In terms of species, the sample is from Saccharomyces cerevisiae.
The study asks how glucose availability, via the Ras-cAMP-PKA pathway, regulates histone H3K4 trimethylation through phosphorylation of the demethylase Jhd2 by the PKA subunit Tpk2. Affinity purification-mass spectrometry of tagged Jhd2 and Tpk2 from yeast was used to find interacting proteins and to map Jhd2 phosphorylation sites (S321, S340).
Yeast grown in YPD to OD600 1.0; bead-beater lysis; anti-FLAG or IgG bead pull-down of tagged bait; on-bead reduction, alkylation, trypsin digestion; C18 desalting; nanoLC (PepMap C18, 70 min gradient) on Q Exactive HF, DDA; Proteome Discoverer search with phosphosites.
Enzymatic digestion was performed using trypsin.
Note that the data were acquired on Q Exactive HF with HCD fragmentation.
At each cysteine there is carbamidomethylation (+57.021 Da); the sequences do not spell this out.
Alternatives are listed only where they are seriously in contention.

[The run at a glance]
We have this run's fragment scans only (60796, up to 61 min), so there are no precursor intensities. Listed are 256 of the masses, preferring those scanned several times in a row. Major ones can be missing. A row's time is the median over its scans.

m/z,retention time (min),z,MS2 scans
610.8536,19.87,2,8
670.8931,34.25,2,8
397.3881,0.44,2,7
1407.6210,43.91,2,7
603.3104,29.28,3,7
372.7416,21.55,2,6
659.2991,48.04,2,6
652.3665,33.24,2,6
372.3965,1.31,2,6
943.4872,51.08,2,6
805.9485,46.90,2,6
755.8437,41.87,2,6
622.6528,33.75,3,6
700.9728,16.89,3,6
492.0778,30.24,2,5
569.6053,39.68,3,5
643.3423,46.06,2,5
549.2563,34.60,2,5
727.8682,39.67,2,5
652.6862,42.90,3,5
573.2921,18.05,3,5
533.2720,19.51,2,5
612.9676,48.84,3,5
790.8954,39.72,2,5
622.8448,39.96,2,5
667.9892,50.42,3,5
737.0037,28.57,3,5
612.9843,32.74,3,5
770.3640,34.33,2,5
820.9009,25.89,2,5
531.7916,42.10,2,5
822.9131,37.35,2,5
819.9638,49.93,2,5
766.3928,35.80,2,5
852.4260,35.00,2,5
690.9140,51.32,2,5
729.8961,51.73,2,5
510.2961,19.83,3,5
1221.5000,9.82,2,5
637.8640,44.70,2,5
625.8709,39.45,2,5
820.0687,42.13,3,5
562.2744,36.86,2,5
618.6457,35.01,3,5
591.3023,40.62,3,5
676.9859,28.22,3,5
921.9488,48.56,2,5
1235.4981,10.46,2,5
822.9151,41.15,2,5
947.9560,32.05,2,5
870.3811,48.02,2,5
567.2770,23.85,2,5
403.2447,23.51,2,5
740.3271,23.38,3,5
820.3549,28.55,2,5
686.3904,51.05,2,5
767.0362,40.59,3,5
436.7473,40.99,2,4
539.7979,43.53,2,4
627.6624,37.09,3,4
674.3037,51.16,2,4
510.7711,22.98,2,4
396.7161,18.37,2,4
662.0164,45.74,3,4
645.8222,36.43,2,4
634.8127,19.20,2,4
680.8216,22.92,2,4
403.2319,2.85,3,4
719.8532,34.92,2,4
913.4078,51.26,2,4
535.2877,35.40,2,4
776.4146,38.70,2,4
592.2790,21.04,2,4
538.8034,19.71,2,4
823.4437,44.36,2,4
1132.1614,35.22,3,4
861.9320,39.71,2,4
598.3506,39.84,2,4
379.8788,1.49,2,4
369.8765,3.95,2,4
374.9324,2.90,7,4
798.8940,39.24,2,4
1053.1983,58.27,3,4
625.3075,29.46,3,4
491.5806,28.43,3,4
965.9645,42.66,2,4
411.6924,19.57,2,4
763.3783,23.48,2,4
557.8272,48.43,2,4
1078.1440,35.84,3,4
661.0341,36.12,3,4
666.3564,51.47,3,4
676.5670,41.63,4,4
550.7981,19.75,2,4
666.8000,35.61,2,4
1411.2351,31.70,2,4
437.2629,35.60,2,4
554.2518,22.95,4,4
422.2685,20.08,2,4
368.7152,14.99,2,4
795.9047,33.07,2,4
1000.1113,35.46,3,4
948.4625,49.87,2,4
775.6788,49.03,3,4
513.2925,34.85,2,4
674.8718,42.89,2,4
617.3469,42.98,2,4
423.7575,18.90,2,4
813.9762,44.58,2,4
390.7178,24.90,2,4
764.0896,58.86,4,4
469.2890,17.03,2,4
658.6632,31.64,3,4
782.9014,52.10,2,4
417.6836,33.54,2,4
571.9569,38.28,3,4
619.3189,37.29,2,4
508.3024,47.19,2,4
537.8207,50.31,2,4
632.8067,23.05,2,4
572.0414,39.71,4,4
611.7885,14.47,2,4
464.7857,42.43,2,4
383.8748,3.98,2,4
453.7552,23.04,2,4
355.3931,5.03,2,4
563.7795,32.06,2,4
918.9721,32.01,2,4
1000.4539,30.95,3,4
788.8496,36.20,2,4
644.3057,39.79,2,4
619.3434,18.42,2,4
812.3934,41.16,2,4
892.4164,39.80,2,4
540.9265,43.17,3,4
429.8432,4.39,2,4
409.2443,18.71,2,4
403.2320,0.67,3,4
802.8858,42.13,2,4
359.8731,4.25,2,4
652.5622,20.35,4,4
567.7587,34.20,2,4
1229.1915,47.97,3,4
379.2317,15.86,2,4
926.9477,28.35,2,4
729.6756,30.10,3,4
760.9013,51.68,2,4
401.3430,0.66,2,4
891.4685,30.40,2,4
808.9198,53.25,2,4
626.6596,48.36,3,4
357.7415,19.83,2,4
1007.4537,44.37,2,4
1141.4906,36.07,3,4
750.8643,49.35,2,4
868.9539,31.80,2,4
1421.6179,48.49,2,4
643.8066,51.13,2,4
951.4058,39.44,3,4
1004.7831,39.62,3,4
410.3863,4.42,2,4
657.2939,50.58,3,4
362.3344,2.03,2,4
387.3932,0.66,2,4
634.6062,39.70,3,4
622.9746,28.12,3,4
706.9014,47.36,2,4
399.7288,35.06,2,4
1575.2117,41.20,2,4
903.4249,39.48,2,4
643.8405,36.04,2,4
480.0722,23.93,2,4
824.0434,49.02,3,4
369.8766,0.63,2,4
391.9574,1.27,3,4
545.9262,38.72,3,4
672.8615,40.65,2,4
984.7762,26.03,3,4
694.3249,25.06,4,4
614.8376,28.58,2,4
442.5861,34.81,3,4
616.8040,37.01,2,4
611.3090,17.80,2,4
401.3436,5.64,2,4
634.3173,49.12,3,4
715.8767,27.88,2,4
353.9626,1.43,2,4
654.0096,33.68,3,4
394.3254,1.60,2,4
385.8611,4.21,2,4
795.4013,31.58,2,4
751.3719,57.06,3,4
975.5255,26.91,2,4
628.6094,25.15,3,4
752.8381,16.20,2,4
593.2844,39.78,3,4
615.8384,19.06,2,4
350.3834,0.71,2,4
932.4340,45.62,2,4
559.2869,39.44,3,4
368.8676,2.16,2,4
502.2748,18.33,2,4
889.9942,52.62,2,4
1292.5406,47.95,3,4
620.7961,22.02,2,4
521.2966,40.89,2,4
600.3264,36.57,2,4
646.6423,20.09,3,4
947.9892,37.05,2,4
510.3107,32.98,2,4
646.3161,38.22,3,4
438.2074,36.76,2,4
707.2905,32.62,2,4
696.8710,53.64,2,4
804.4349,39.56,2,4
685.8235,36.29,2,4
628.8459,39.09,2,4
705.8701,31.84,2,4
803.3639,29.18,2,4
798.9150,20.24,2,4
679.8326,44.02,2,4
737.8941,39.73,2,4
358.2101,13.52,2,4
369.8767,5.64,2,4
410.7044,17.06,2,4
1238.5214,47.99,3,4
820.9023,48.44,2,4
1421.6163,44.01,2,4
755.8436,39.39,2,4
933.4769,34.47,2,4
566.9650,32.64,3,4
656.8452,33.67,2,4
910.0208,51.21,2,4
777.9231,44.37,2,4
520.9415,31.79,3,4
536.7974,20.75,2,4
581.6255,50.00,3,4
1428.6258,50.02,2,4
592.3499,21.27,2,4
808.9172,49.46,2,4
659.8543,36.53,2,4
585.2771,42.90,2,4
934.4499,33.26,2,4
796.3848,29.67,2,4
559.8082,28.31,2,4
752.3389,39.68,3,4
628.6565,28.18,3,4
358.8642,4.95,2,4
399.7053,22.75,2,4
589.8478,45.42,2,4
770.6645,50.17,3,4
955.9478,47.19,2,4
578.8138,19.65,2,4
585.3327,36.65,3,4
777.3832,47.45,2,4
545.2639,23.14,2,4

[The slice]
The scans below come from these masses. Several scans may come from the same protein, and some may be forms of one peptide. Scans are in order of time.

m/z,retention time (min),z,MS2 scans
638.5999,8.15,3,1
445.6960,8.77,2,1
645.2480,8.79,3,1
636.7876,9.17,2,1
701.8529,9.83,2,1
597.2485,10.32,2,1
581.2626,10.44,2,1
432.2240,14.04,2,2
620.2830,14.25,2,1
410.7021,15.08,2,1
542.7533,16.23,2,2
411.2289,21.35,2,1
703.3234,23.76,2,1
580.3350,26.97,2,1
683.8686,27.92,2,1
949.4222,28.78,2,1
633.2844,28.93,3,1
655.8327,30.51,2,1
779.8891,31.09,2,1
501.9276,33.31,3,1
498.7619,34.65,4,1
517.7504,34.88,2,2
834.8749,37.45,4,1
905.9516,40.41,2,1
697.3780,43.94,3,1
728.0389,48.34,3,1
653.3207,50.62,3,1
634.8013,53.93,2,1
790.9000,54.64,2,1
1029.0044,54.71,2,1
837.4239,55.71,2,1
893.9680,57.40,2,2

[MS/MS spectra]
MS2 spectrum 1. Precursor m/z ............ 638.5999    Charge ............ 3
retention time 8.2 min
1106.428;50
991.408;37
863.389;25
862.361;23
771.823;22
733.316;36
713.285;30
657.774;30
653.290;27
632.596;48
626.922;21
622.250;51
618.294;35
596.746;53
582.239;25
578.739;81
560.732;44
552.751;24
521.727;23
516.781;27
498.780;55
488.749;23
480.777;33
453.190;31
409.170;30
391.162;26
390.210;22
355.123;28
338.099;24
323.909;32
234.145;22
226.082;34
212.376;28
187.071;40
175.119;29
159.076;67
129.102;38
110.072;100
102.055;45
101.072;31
Potential peptides:
* QNEVEAHDEEDNNSQR [0.99]
From: MAP-homologous protein 1 (MHP1, P43638)
Peak annotations:
m/z 175.119: y1
m/z 390.210: y3
m/z 618.294: y5
m/z 733.316: y6
m/z 862.361: y7
m/z 991.408: y8
m/z 1106.428: y9
m/z 622.250: y10++
m/z 657.774: y11++
m/z 771.823: y13++
m/z 713.285: y12-H2O++
m/z 226.082: b2-NH3
m/z 355.123: b3-NH3
m/z 653.290: b6-H2O
m/z 453.190: b8-H2O++
m/z 582.239: b10-H2O++
m/z 101.072: a1
m/z 632.596: parent-H2O+++
m/z 102.055: immonium E
m/z 110.072: immonium H

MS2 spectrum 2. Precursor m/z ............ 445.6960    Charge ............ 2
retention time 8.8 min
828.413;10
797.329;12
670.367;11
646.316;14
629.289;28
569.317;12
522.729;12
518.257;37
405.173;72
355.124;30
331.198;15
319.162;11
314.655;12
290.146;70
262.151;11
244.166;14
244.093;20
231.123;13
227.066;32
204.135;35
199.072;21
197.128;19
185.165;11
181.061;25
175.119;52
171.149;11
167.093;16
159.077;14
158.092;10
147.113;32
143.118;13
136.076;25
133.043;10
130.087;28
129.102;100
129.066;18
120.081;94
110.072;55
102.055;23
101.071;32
Potential peptides:
* EDQLDDR [0.99]
From: RNA polymerase-associated protein LEO1 (LEO1, P38439)
Peak annotations:
m/z 175.119: y1
m/z 290.146: y2
m/z 405.173: y3
m/z 518.257: y4
m/z 646.316: y5
m/z 158.092: y1-NH3
m/z 629.289: y5-NH3
m/z 314.655: y5-H2O++
m/z 227.066: b2-H2O
m/z 355.124: b3-H2O
m/z 102.055: a1
m/z 101.071: immonium Q

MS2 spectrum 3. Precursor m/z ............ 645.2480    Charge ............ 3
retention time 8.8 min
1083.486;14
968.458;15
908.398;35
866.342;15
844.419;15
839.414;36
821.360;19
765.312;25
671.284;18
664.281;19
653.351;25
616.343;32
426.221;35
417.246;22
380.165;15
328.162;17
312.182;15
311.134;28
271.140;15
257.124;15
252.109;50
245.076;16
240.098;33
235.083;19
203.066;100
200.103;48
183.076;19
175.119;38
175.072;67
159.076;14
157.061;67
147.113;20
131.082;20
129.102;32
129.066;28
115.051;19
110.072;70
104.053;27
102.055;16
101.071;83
Potential peptides:
* SDSDSDEDDEGENINHR [0.99]
From: RNA polymerase-associated protein LEO1 (LEO1, P38439)
Peak annotations:
m/z 175.119: y1
m/z 312.182: y2
m/z 426.221: y3
m/z 653.351: y5
m/z 839.414: y7
m/z 968.458: y8
m/z 1083.486: y9
m/z 664.281: y11++
m/z 765.312: y13++
m/z 866.342: y15++
m/z 203.066: b2
m/z 175.072: a2
m/z 102.055: immonium E
m/z 110.072: immonium H

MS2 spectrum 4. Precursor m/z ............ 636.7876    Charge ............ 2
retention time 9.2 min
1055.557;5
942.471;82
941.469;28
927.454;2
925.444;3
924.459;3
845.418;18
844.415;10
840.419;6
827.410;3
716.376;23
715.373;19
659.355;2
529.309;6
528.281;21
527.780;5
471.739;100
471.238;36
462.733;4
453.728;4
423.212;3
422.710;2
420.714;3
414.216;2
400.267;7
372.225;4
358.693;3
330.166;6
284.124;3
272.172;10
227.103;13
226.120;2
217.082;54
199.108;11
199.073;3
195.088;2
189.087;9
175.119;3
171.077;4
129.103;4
Potential peptides:
* [+42.0106]-SSESPQDQPQK [0.90]
From: RNA polymerase-associated protein LEO1 (LEO1, P38439)
Peak annotations:
m/z 372.225: y3
m/z 840.419: y7
m/z 420.714: y7++
m/z 927.454: y8
m/z 217.082: b2
m/z 129.103: y1-H2O
m/z 199.073: b2-H2O
m/z 189.087: a2

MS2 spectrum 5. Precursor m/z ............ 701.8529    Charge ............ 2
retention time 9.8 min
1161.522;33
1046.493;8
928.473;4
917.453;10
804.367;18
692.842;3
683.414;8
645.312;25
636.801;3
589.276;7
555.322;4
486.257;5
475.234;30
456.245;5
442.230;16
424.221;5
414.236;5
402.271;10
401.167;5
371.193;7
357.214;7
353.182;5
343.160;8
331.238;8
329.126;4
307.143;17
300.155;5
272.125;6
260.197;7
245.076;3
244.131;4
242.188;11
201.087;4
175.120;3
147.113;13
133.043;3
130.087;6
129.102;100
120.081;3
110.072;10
Potential peptides:
* IKDELTNNPACK [0.99]
From: Adenylate kinase (ADK1, P07170)
Peak annotations:
m/z 147.113: y1
m/z 307.143: y2
m/z 475.234: y4
m/z 589.276: y5
m/z 804.367: y7
m/z 917.453: y8
m/z 1046.493: y9
m/z 1161.522: y10
m/z 645.312: y11++
m/z 242.188: b2
m/z 357.214: b3
m/z 486.257: b4
m/z 928.473: b8
m/z 129.102: y1-H2O
m/z 130.087: y1-NH3
m/z 636.801: y11-NH3++
m/z 244.131: internal-KD
m/z 245.076: internal-DE
m/z 329.126: internal-PAC
m/z 133.043: immonium C(cam)

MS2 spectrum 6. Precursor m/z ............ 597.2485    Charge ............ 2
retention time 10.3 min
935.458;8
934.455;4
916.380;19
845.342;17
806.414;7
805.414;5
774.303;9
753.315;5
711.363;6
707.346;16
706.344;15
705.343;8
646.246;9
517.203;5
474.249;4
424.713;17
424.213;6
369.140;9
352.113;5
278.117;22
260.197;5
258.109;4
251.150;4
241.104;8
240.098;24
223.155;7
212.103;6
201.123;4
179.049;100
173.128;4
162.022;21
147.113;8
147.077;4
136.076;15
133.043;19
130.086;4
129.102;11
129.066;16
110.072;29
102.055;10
Potential peptides:
* YDTHEQAAVC [0.99]
From: Nuclear and cytoplasmic polyadenylated RNA-binding protein PUB1 (PUB1, P32588)
Peak annotations:
m/z 179.049: y1
m/z 278.117: y2
m/z 517.203: b4
m/z 646.246: b5
m/z 774.303: b6
m/z 845.342: b7
m/z 916.380: b8
m/z 240.098: internal-EQ-H2O
m/z 258.109: internal-EQ
m/z 102.055: immonium E
m/z 110.072: immonium H
m/z 133.043: immonium C(cam)
m/z 136.076: immonium Y

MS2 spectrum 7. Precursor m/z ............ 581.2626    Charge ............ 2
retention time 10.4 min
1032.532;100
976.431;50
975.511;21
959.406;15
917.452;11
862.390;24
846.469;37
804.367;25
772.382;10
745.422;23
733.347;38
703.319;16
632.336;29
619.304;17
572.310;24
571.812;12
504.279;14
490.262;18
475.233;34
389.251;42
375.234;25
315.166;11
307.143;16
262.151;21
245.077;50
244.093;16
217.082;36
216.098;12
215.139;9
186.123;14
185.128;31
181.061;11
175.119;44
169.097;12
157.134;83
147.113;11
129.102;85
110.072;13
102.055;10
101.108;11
Compared with scan 5, this peptide measures about 241.18 Da lighter. Recurring here: scan 5's y1, y2, y4, y7 and y8. Shifted by that mass: that scan's b4 to 245.077 (b2 here).
Potential peptides:
* DELTNNPACK [0.99]
From: Adenylate kinase (ADK1, P07170)
Peak annotations:
m/z 147.113: y1
m/z 307.143: y2
m/z 475.233: y4
m/z 703.319: y6
m/z 804.367: y7
m/z 917.452: y8
m/z 245.077: b2
m/z 129.102: y1-H2O
m/z 217.082: a2
m/z 101.108: immonium K
m/z 102.055: immonium E

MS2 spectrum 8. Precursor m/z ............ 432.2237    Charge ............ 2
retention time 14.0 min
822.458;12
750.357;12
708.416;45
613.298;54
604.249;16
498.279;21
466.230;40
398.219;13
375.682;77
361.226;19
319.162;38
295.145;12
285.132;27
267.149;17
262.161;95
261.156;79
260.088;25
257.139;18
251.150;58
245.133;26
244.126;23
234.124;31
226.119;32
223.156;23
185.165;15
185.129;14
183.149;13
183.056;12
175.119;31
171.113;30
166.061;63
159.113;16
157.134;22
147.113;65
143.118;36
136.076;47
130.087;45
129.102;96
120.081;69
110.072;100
Potential peptides:
* IHFFGDK [0.99]
From: Phosphomannomutase (SEC53, P07283)
Peak annotations:
m/z 147.113: y1
m/z 319.162: y3
m/z 466.230: y4
m/z 613.298: y5
m/z 750.357: y6
m/z 375.682: y6++
m/z 251.150: b2
m/z 398.219: b3
m/z 129.102: y1-H2O
m/z 130.087: y1-NH3
m/z 244.126: y2-H2O
m/z 223.156: a2
m/z 267.149: internal-FF-CO
m/z 295.145: internal-FF
m/z 110.072: immonium H
m/z 120.081: immonium F

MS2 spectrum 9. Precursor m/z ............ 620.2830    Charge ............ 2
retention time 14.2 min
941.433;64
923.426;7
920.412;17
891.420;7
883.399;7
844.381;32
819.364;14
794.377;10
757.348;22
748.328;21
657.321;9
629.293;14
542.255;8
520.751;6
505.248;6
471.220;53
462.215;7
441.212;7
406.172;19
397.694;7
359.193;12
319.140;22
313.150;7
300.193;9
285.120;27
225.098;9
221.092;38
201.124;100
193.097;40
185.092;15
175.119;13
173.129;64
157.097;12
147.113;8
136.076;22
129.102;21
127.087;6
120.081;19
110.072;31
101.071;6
Potential peptides:
* GYVTAGGEVSHY [0.99]
From: Methionine aminopeptidase 2 (MAP2, P38174)
Peak annotations:
m/z 319.140: y2
m/z 406.172: y3
m/z 748.328: y7
m/z 819.364: y8
m/z 920.412: y9
m/z 221.092: b2
m/z 193.097: a2
m/z 110.072: immonium H
m/z 136.076: immonium Y

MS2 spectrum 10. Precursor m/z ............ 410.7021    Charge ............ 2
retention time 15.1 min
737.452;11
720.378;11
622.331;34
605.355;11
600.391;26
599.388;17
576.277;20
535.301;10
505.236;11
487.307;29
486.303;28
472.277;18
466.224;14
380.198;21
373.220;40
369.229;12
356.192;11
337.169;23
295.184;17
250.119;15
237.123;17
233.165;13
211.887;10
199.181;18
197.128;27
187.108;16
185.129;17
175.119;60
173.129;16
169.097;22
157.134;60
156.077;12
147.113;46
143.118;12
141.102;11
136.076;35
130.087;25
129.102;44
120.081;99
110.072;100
Potential peptides:
* FPAGWDK [0.99]
From: Phosphomannomutase (SEC53, P07283)
Peak annotations:
m/z 147.113: y1
m/z 505.236: y4
m/z 576.277: y5
m/z 337.169: y6++
m/z 129.102: y1-H2O
m/z 130.087: y1-NH3
m/z 120.081: immonium F

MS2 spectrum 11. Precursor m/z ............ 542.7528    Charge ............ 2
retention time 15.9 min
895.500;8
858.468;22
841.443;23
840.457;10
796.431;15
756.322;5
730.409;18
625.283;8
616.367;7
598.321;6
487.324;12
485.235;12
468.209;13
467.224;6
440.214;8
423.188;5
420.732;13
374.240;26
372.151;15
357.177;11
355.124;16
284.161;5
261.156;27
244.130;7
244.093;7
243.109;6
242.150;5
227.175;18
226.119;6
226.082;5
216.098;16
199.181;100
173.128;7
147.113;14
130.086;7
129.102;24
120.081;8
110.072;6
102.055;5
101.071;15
Potential peptides:
* TNLMFSDEK [0.90]
From: Pre-rRNA-processing protein TSR2 (TSR2, Q06672)
Peak annotations:
m/z 147.113: y1
m/z 625.283: y5
m/z 756.322: y6
m/z 216.098: b2
m/z 129.102: y1-H2O
m/z 130.086: y1-NH3
m/z 102.055: immonium E
m/z 120.081: immonium F

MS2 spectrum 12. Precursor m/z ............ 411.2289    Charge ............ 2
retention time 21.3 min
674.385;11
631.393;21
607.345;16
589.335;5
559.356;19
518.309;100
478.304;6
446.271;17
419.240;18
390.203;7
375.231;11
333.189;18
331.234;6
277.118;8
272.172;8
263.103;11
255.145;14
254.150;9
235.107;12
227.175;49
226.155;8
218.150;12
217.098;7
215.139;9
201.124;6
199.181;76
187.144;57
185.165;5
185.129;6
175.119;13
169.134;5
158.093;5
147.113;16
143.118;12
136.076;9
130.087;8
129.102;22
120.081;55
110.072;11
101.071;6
Potential peptides:
* FDILSAR [0.99]
From: Guanine nucleotide exchange factor LTE1 (LTE1, P07866)
Peak annotations:
m/z 175.119: y1
m/z 333.189: y3
m/z 446.271: y4
m/z 559.356: y5
m/z 674.385: y6
m/z 263.103: b2
m/z 158.093: y1-NH3
m/z 235.107: a2
m/z 120.081: immonium F

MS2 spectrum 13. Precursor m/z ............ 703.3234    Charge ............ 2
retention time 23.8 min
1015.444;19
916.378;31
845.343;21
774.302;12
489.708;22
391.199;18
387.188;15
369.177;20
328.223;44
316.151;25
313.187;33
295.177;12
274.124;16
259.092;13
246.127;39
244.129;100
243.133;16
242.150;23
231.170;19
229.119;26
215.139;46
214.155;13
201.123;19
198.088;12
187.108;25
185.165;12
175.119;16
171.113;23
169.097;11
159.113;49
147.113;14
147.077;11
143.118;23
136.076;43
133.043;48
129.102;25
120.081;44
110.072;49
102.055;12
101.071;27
Compared with scan 6, this peptide measures about 212.15 Da heavier. Recurring here: that scan's b6, b7 and b8. Shifted by that mass: that scan's y1 to 391.199 (y3 here).
Potential peptides:
* YDTHEQAAVCIV [0.85]
From: Nuclear and cytoplasmic polyadenylated RNA-binding protein PUB1 (PUB1, P32588)
Peak annotations:
m/z 231.170: y2
m/z 391.199: y3
m/z 774.302: b6
m/z 845.343: b7
m/z 916.378: b8
m/z 1015.444: b9
m/z 242.150: internal-AAV
m/z 101.071: immonium Q
m/z 102.055: immonium E
m/z 110.072: immonium H
m/z 133.043: immonium C(cam)
m/z 136.076: immonium Y

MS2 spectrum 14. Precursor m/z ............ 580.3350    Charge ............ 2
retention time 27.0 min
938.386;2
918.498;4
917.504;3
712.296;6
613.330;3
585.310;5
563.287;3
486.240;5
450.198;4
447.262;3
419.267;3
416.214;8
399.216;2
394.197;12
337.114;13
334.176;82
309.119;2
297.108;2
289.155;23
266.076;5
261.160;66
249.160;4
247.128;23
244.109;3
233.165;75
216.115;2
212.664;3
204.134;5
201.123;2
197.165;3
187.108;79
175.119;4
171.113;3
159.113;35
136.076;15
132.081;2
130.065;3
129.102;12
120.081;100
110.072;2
Potential peptides:
* KIELLFPDGK [0.90]
From: Methionine aminopeptidase 2 (MAP2, P38174)
Peak annotations:
m/z 204.134: y2
m/z 416.214: y4
m/z 563.287: y5
m/z 918.498: y8
m/z 129.102: y1-H2O
m/z 187.108: y2-NH3
m/z 120.081: immonium F

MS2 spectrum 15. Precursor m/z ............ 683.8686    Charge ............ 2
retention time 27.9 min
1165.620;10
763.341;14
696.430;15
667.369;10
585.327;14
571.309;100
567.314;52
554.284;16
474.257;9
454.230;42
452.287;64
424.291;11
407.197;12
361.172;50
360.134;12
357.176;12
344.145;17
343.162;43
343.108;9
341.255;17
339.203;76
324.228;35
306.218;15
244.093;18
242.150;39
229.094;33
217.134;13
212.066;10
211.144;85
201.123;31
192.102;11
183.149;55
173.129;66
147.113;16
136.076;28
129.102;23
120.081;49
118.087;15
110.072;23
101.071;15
Potential peptides: unidentified

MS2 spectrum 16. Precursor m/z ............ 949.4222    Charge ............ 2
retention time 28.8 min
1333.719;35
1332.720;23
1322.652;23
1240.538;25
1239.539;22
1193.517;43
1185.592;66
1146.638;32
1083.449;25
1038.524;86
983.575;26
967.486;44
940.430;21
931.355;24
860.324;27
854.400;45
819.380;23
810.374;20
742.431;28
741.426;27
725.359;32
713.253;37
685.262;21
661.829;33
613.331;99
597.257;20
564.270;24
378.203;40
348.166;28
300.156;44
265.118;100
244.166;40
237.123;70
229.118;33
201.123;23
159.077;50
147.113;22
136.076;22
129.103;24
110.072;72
Potential peptides:
* MEEGEHFAIETFGSTGR [0.90]
From: Methionine aminopeptidase 2 (MAP2, P38174)
Peak annotations:
m/z 725.359: y7
m/z 854.400: y8
m/z 967.486: y9
m/z 1038.524: y10
m/z 1185.592: y11
m/z 1322.652: y12
m/z 661.829: y12++
m/z 819.380: y15++
m/z 713.253: b6
m/z 860.324: b7
m/z 931.355: b8
m/z 810.374: y15-H2O++
m/z 685.262: a6
m/z 110.072: immonium H

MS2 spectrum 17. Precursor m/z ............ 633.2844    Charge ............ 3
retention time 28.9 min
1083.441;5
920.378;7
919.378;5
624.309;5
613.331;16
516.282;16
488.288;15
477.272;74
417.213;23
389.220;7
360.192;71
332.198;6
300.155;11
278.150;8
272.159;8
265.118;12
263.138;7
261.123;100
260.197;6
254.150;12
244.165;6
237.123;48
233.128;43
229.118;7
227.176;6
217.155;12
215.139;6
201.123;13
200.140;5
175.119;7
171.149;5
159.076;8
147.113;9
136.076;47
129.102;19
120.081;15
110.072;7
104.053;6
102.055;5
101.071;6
Potential peptides:
* MEEGEHFAIETFGSTGR [0.60]
From: Methionine aminopeptidase 2 (MAP2, P38174), if the peptide is right
Peak annotations:
m/z 175.119: y1
m/z 624.309: y6
m/z 102.055: immonium E
m/z 104.053: immonium M
m/z 110.072: immonium H
m/z 120.081: immonium F

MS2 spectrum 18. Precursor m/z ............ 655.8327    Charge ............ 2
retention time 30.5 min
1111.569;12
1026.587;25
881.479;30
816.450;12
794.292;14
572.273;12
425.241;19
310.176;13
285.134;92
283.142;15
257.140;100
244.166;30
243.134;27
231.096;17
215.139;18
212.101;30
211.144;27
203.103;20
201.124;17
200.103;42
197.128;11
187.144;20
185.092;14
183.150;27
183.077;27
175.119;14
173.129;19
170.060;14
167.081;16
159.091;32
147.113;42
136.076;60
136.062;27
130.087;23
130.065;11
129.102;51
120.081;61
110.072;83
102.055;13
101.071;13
Potential peptides:
* AQTEPIVDFYK [0.99]
From: Adenylate kinase (ADK1, P07170)
Peak annotations:
m/z 147.113: y1
m/z 310.176: y2
m/z 572.273: y4
m/z 881.479: y7
m/z 1111.569: y9
m/z 200.103: b2
m/z 129.102: y1-H2O
m/z 130.087: y1-NH3
m/z 183.077: b2-NH3
m/z 283.142: b3-H2O
m/z 425.241: internal-PIVD
m/z 101.071: immonium Q
m/z 102.055: immonium E
m/z 120.081: immonium F
m/z 136.076: immonium Y

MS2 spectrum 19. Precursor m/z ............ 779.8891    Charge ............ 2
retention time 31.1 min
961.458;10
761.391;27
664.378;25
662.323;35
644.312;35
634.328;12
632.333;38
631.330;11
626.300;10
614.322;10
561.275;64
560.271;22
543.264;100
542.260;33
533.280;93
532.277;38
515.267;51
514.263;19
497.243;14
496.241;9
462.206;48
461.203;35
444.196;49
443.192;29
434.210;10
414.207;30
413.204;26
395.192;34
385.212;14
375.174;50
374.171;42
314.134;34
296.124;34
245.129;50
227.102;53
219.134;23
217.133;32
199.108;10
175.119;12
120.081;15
Potential peptides:
* VGDLNVNVDDETLR [0.50]
From: Nuclear and cytoplasmic polyadenylated RNA-binding protein PUB1 (PUB1, P32588), if the peptide is right
Peak annotations:
m/z 175.119: y1
m/z 961.458: y8
m/z 385.212: b4

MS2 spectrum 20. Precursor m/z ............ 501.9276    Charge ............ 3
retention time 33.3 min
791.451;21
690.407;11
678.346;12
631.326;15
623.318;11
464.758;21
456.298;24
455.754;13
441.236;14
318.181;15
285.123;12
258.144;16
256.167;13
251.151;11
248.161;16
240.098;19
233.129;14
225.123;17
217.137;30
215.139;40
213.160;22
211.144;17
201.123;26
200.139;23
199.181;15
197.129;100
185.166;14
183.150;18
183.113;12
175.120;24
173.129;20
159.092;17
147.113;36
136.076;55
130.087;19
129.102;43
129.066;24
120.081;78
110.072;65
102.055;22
Potential peptides:
* EIDAFHTSLELTK [0.99]
From: Isoleucine--tRNA ligase, cytoplasmic (ILS1, P09436)
Peak annotations:
m/z 147.113: y1
m/z 248.161: y2
m/z 690.407: y6
m/z 791.451: y7
m/z 464.758: y8++
m/z 631.326: y11++
m/z 129.102: y1-H2O
m/z 130.087: y1-NH3
m/z 455.754: y8-H2O++
m/z 225.123: b2-H2O
m/z 102.055: a1
m/z 215.139: a2
m/z 110.072: immonium H
m/z 120.081: immonium F

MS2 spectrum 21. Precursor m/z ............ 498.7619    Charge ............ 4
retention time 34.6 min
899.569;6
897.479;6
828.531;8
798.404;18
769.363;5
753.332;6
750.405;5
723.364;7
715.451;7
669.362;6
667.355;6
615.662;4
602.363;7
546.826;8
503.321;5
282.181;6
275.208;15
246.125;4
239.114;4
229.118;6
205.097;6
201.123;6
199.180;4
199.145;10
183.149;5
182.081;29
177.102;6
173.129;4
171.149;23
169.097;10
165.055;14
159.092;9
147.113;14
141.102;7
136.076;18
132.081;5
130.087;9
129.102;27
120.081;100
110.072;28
Potential peptides:
* FGWDTHGVPIEHIIDKK [0.90]
From: Isoleucine--tRNA ligase, cytoplasmic (ILS1, P09436)
Peak annotations:
m/z 147.113: y1
m/z 275.208: y2
m/z 503.321: y4
m/z 546.826: y9++
m/z 615.662: y16+++
m/z 205.097: b2
m/z 129.102: y1-H2O
m/z 130.087: y1-NH3
m/z 177.102: a2
m/z 201.123: internal-ID-CO
m/z 229.118: internal-ID
m/z 239.114: internal-TH
m/z 110.072: immonium H
m/z 120.081: immonium F
m/z 159.092: immonium W

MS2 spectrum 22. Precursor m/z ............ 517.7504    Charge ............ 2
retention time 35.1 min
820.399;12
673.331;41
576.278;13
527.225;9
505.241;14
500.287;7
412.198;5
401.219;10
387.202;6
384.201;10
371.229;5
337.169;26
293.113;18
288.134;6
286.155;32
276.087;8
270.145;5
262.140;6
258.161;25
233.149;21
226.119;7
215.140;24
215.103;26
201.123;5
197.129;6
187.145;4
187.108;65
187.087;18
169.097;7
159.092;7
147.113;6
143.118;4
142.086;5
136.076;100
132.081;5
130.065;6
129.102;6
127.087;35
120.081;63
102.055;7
Against scan 10, the neutral mass is about 214.10 Da heavier. Recurring here: that scan's y1, y4, y5 and y6++.
Potential peptides:
* DVFPAGWDK [0.99]
From: Phosphomannomutase (SEC53, P07283)
Peak annotations:
m/z 147.113: y1
m/z 262.140: y2
m/z 505.241: y4
m/z 576.278: y5
m/z 673.331: y6
m/z 337.169: y6++
m/z 820.399: y7
m/z 215.103: b2
m/z 129.102: y1-H2O
m/z 187.108: a2
m/z 169.097: internal-PA
m/z 226.119: internal-PAG
m/z 412.198: internal-PAGW
m/z 527.225: internal-PAGWD
m/z 120.081: immonium F
m/z 159.092: immonium W

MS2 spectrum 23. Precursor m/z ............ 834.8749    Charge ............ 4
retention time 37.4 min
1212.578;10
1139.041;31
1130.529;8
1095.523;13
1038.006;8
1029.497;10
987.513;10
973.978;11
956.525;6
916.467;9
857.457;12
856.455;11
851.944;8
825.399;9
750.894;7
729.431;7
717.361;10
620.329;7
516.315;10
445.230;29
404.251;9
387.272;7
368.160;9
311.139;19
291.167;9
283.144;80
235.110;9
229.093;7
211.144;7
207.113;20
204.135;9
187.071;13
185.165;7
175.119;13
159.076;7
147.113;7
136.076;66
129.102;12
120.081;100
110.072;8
Potential peptides:
* FYGEDANNFSDQDETTHTFKEENVELVR picked at isotope +2 [0.90]
* FYGEDAN[+0.9840]NFSDQDETTHTFKEENVELVR picked at isotope +1 [0.05]
From: RNA polymerase-associated protein LEO1 (LEO1, P38439)
Peak annotations (first sequence):
m/z 175.119: y1
m/z 387.272: y3
m/z 516.315: y4
m/z 729.431: y6
m/z 987.513: y8
m/z 750.894: y12++
m/z 851.944: y14++
m/z 916.467: y15++
m/z 973.978: y16++
m/z 1038.006: y17++
m/z 1095.523: y18++
m/z 1139.041: y19++
m/z 1212.578: y20++
m/z 311.139: b2
m/z 368.160: b3
m/z 1029.497: y17-NH3++
m/z 1130.529: y19-NH3++
m/z 283.144: a2
m/z 159.076: internal-GE-CO
m/z 187.071: internal-GE
m/z 207.113: internal-FS-CO
m/z 229.093: internal-NN
m/z 235.110: internal-FS
m/z 110.072: immonium H
m/z 120.081: immonium F
m/z 136.076: immonium Y

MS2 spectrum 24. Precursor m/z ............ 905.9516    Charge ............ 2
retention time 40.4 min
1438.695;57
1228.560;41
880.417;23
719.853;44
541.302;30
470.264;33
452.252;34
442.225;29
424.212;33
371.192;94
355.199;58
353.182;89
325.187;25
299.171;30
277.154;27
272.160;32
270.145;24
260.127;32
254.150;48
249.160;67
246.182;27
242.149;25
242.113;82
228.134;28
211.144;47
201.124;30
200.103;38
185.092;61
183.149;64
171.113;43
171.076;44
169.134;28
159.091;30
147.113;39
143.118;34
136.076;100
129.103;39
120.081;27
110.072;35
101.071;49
Potential peptides:
* GLTTPLSNFEAQQNYK [0.99]
From: Isoleucine--tRNA ligase, cytoplasmic (ILS1, P09436)
Peak annotations:
m/z 147.113: y1
m/z 880.417: y7
m/z 1228.560: y10
m/z 1438.695: y12
m/z 719.853: y12++
m/z 171.113: b2
m/z 272.160: b3
m/z 470.264: b5
m/z 129.103: y1-H2O
m/z 254.150: b3-H2O
m/z 355.199: b4-H2O
m/z 452.252: b5-H2O
m/z 143.118: a2
m/z 101.071: immonium Q
m/z 120.081: immonium F
m/z 136.076: immonium Y

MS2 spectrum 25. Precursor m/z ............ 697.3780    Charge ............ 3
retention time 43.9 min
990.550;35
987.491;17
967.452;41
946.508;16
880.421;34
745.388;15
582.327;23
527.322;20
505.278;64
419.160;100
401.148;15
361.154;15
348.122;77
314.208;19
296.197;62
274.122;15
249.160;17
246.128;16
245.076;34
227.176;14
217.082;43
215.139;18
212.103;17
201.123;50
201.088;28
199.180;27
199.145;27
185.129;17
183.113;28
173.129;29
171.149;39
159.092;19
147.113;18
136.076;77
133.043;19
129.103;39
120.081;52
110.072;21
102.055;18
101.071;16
Potential peptides:
* KPEGAVYNQISSALEDLKK [0.90]
From: SMY2 homolog 2 (SYH1, Q02875)
Peak annotations:
m/z 147.113: y1
m/z 990.550: y9
m/z 582.327: b6
m/z 745.388: b7
m/z 987.491: b9
m/z 129.103: y1-H2O
m/z 101.071: immonium Q
m/z 102.055: immonium E
m/z 136.076: immonium Y

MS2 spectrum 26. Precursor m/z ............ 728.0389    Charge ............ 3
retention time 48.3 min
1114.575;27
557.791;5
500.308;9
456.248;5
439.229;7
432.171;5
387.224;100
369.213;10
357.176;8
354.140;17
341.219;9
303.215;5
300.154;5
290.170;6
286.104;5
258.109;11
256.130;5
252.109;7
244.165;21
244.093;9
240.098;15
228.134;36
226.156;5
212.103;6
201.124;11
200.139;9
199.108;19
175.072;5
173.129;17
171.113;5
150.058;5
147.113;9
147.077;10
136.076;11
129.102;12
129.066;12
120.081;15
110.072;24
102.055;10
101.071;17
Potential peptides:
* EQNILDQVQPEIEEVDRK [0.60]
From: SMY2 homolog 2 (SYH1, Q02875), if the peptide is right
Peak annotations:
m/z 147.113: y1
m/z 303.215: y2
m/z 1114.575: y9
m/z 557.791: y9++
m/z 258.109: b2
m/z 129.102: y1-H2O
m/z 240.098: b2-H2O
m/z 354.140: b3-H2O
m/z 102.055: a1
m/z 101.071: immonium Q

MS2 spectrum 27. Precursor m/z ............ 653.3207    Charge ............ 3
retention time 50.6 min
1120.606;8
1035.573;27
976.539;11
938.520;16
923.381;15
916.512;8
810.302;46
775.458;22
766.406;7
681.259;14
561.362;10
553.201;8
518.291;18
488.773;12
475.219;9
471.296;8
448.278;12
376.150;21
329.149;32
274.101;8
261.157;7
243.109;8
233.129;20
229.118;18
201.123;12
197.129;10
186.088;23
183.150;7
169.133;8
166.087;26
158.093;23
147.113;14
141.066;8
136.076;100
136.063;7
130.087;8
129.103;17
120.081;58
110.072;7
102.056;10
Potential peptides:
* ANDHDQELPYDVITSLK [0.99]
From: Coatomer subunit delta (RET2, P43621)
Peak annotations:
m/z 147.113: y1
m/z 448.278: y4
m/z 561.362: y5
m/z 775.458: y7
m/z 938.520: y8
m/z 1035.573: y9
m/z 518.291: y9++
m/z 186.088: b2
m/z 553.201: b5
m/z 681.259: b6
m/z 810.302: b7
m/z 923.381: b8
m/z 129.103: y1-H2O
m/z 130.087: y1-NH3
m/z 158.093: a2
m/z 201.123: internal-SL
m/z 376.150: internal-PYD
m/z 475.219: internal-PYDV
m/z 102.056: immonium E
m/z 110.072: immonium H
m/z 136.076: immonium Y

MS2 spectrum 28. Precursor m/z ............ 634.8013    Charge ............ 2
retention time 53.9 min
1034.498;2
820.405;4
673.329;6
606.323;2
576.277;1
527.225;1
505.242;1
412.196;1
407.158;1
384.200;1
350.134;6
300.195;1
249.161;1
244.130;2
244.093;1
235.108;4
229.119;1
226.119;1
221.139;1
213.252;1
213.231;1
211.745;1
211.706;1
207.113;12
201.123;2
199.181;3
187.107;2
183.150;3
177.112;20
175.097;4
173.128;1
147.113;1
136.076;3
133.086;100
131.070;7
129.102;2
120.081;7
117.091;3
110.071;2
Against scan 22, this peptide measures about 234.10 Da heavier. The peaks in common include that scan's y1, y4, y5, y6 and y7.
Potential peptides:
* SFDVFPAGWDK [0.99]
From: Phosphomannomutase (SEC53, P07283)
Peak annotations:
m/z 147.113: y1
m/z 505.242: y4
m/z 576.277: y5
m/z 673.329: y6
m/z 820.405: y7
m/z 1034.498: y9
m/z 235.108: b2
m/z 350.134: b3
m/z 129.102: y1-H2O
m/z 244.130: y2-H2O
m/z 207.113: a2
m/z 226.119: internal-PAG
m/z 412.196: internal-PAGW
m/z 527.225: internal-PAGWD
m/z 120.081: immonium F

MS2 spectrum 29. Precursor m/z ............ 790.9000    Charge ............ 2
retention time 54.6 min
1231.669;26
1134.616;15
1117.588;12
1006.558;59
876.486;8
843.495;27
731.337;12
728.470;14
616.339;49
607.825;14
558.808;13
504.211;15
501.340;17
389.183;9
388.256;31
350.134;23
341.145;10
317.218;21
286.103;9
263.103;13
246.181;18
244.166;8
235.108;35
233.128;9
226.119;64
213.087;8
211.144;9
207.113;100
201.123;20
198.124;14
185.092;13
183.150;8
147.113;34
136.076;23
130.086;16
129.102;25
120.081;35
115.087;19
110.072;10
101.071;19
Potential peptides:
* SFDPQYDNLLAAVK [0.99]
From: Methionine aminopeptidase 2 (MAP2, P38174)
Peak annotations:
m/z 147.113: y1
m/z 246.181: y2
m/z 317.218: y3
m/z 388.256: y4
m/z 501.340: y5
m/z 728.470: y7
m/z 843.495: y8
m/z 1006.558: y9
m/z 1134.616: y10
m/z 1231.669: y11
m/z 616.339: y11++
m/z 235.108: b2
m/z 350.134: b3
m/z 129.102: y1-H2O
m/z 130.086: y1-NH3
m/z 1117.588: y10-NH3
m/z 558.808: y10-H2O++
m/z 607.825: y11-NH3++
m/z 207.113: a2
m/z 185.092: internal-DP-CO
m/z 198.124: internal-PQ-CO
m/z 213.087: internal-DP
m/z 226.119: internal-PQ
m/z 263.103: internal-FD
m/z 341.145: internal-DPQ
m/z 389.183: internal-PQY
m/z 504.211: internal-DPQY
m/z 731.337: internal-PQYDNL
m/z 101.071: immonium Q
m/z 120.081: immonium F
m/z 136.076: immonium Y

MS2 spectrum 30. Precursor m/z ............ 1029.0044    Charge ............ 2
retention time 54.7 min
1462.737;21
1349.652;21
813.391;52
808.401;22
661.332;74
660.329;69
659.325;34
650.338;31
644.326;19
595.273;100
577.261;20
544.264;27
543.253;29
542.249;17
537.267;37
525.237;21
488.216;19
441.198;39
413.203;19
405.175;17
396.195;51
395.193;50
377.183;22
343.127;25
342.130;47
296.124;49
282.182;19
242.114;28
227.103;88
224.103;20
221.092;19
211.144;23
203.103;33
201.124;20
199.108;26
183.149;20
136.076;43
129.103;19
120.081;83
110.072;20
Potential peptides:
* HGLVQDYPPLNDIPGSYTA [0.90]
From: Methionine aminopeptidase 2 (MAP2, P38174)
Peak annotations:
m/z 441.198: y4
m/z 595.273: y6
m/z 813.391: b7
m/z 1349.652: b12
m/z 1462.737: b13
m/z 577.261: y6-H2O
m/z 224.103: internal-PGS-H2O
m/z 242.114: internal-PGS
m/z 405.175: internal-PGSY
m/z 537.267: internal-PPLND
m/z 110.072: immonium H
m/z 136.076: immonium Y

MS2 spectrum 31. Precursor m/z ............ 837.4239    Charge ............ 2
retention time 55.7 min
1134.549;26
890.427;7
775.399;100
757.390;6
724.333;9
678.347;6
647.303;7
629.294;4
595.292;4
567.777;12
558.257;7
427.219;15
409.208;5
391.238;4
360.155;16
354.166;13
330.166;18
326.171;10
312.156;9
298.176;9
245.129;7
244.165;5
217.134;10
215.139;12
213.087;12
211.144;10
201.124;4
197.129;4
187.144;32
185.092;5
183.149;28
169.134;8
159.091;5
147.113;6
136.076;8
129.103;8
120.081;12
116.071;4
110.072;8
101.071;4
Potential peptides:
* TIDPIPFDPPSFEAK [0.99]
From: RNA polymerase-associated protein LEO1 (LEO1, P38439)
Peak annotations:
m/z 147.113: y1
m/z 678.347: y6
m/z 775.399: y7
m/z 890.427: y8
m/z 1134.549: y10
m/z 567.777: y10++
m/z 215.139: b2
m/z 330.166: b3
m/z 427.219: b4
m/z 129.103: y1-H2O
m/z 201.124: y2-NH3
m/z 757.390: y7-H2O
m/z 197.129: b2-H2O
m/z 312.156: b3-H2O
m/z 409.208: b4-H2O
m/z 187.144: a2
m/z 183.149: internal-PI-CO
m/z 185.092: internal-PS
m/z 211.144: internal-PI
m/z 213.087: internal-DP
m/z 217.134: internal-PF-CO
m/z 245.129: internal-PF
m/z 326.171: internal-IDP
m/z 360.155: internal-PFD
m/z 558.257: internal-PPSFE
m/z 629.294: internal-PPSFEA
m/z 120.081: immonium F

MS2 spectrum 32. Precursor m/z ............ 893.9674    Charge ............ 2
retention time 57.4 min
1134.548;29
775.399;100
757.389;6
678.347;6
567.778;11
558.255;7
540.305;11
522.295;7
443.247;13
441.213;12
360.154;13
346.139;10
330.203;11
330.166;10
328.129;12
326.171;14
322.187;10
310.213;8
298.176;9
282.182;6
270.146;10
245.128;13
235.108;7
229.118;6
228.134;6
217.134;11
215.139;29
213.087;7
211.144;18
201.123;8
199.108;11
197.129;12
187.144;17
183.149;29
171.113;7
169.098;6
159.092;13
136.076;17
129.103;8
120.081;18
Against scan 31, the neutral mass is about 113.09 Da heavier. Shared peaks include scan 31's y6, y7, y10 and y10++. Moved by the same mass: that scan's b3 to 443.247 (b4 here), b4 to 540.305 (b5 here).
Potential peptides:
* LTIDPIPFDPPSFEAK [0.90]
From: RNA polymerase-associated protein LEO1 (LEO1, P38439)
Peak annotations:
m/z 678.347: y6
m/z 775.399: y7
m/z 1134.548: y10
m/z 567.778: y10++
m/z 215.139: b2
m/z 443.247: b4
m/z 540.305: b5
m/z 129.103: y1-H2O
m/z 201.123: y2-NH3
m/z 330.166: y3-NH3
m/z 757.389: y7-H2O
m/z 197.129: b2-H2O
m/z 310.213: b3-H2O
m/z 522.295: b5-H2O
m/z 187.144: a2
m/z 183.149: internal-PI-CO
m/z 211.144: internal-PI
m/z 213.087: internal-DP
m/z 217.134: internal-PF-CO
m/z 229.118: internal-ID
m/z 235.108: internal-SF
m/z 245.128: internal-PF
m/z 326.171: internal-IDP
m/z 360.154: internal-PFD
m/z 558.255: internal-PPSFE
m/z 120.081: immonium F

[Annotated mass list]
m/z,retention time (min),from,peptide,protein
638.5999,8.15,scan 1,QNEVEAHDEEDNNSQR,MHP1
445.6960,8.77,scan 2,EDQLDDR,LEO1
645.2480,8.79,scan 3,SDSDSDEDDEGENINHR,LEO1
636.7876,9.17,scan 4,[+42.0106]-SSESPQDQPQK,LEO1
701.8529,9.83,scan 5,IKDELTNNPACK,ADK1
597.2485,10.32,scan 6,YDTHEQAAVC,PUB1
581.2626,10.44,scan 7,DELTNNPACK,ADK1
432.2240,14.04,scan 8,IHFFGDK,SEC53
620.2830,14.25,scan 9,GYVTAGGEVSHY,MAP2
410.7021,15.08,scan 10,FPAGWDK,SEC53
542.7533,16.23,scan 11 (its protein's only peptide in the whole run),TNLMFSDEK,TSR2 (rests on one peptide)
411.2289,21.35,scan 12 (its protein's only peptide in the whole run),FDILSAR,LTE1 (rests on one peptide)
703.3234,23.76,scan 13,YDTHEQAAVCIV,PUB1
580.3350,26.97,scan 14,KIELLFPDGK,MAP2
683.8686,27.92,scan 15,unassigned,-
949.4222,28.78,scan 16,MEEGEHFAIETFGSTGR,MAP2
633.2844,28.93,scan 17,MEEGEHFAIETFGSTGR (uncertain),"MAP2, if the peptide is right"
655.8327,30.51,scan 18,AQTEPIVDFYK,ADK1
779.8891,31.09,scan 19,VGDLNVNVDDETLR (uncertain),"PUB1, if the peptide is right"
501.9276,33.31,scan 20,EIDAFHTSLELTK,ILS1
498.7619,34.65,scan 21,FGWDTHGVPIEHIIDKK,ILS1
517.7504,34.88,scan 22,DVFPAGWDK,SEC53
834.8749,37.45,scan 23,FYGEDANNFSDQDETTHTFKEENVELVR picked at isotope +2,LEO1
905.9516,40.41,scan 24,GLTTPLSNFEAQQNYK,ILS1
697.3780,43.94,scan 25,KPEGAVYNQISSALEDLKK,SYH1
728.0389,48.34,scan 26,EQNILDQVQPEIEEVDRK (uncertain),"SYH1, if the peptide is right"
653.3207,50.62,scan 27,ANDHDQELPYDVITSLK,RET2
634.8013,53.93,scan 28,SFDVFPAGWDK,SEC53
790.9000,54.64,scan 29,SFDPQYDNLLAAVK,MAP2
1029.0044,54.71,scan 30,HGLVQDYPPLNDIPGSYTA,MAP2
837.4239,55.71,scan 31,TIDPIPFDPPSFEAK,LEO1
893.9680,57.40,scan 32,LTIDPIPFDPPSFEAK,LEO1

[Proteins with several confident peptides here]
- Scans 2, 3, 4, 23, 31 and 32: 6 peptides of RNA polymerase-associated protein LEO1 (LEO1, P38439). These scans cover residues 2-12, 83-99, 123-150, 177-192 and 204-210 of its 464 residues.
- Scans 5, 7 and 18: 3 peptides of Adenylate kinase (ADK1, P07170). These scans cover residues 74-85 and 184-194 of its 222 residues.
- Scans 6 and 13: 2 peptides of Nuclear and cytoplasmic polyadenylated RNA-binding protein PUB1 (PUB1, P32588). These scans cover residues 383-394 of its 453 residues. Scan 19 may belong here too.
- Scans 8, 10, 22 and 28: 4 peptides of Phosphomannomutase (SEC53, P07283). These scans cover residues 186-196 and 211-217 of its 254 residues.
- Scans 9, 14, 16, 29 and 30: 5 peptides of Methionine aminopeptidase 2 (MAP2, P38174). These scans cover residues 57-66, 211-224, 298-326 and 381-399 of its 421 residues. Scan 17 may belong here too.
- Scans 20, 21 and 24: 3 peptides of Isoleucine--tRNA ligase, cytoplasmic (ILS1, P09436). These scans cover residues 23-35, 82-98 and 183-198 of its 1072 residues.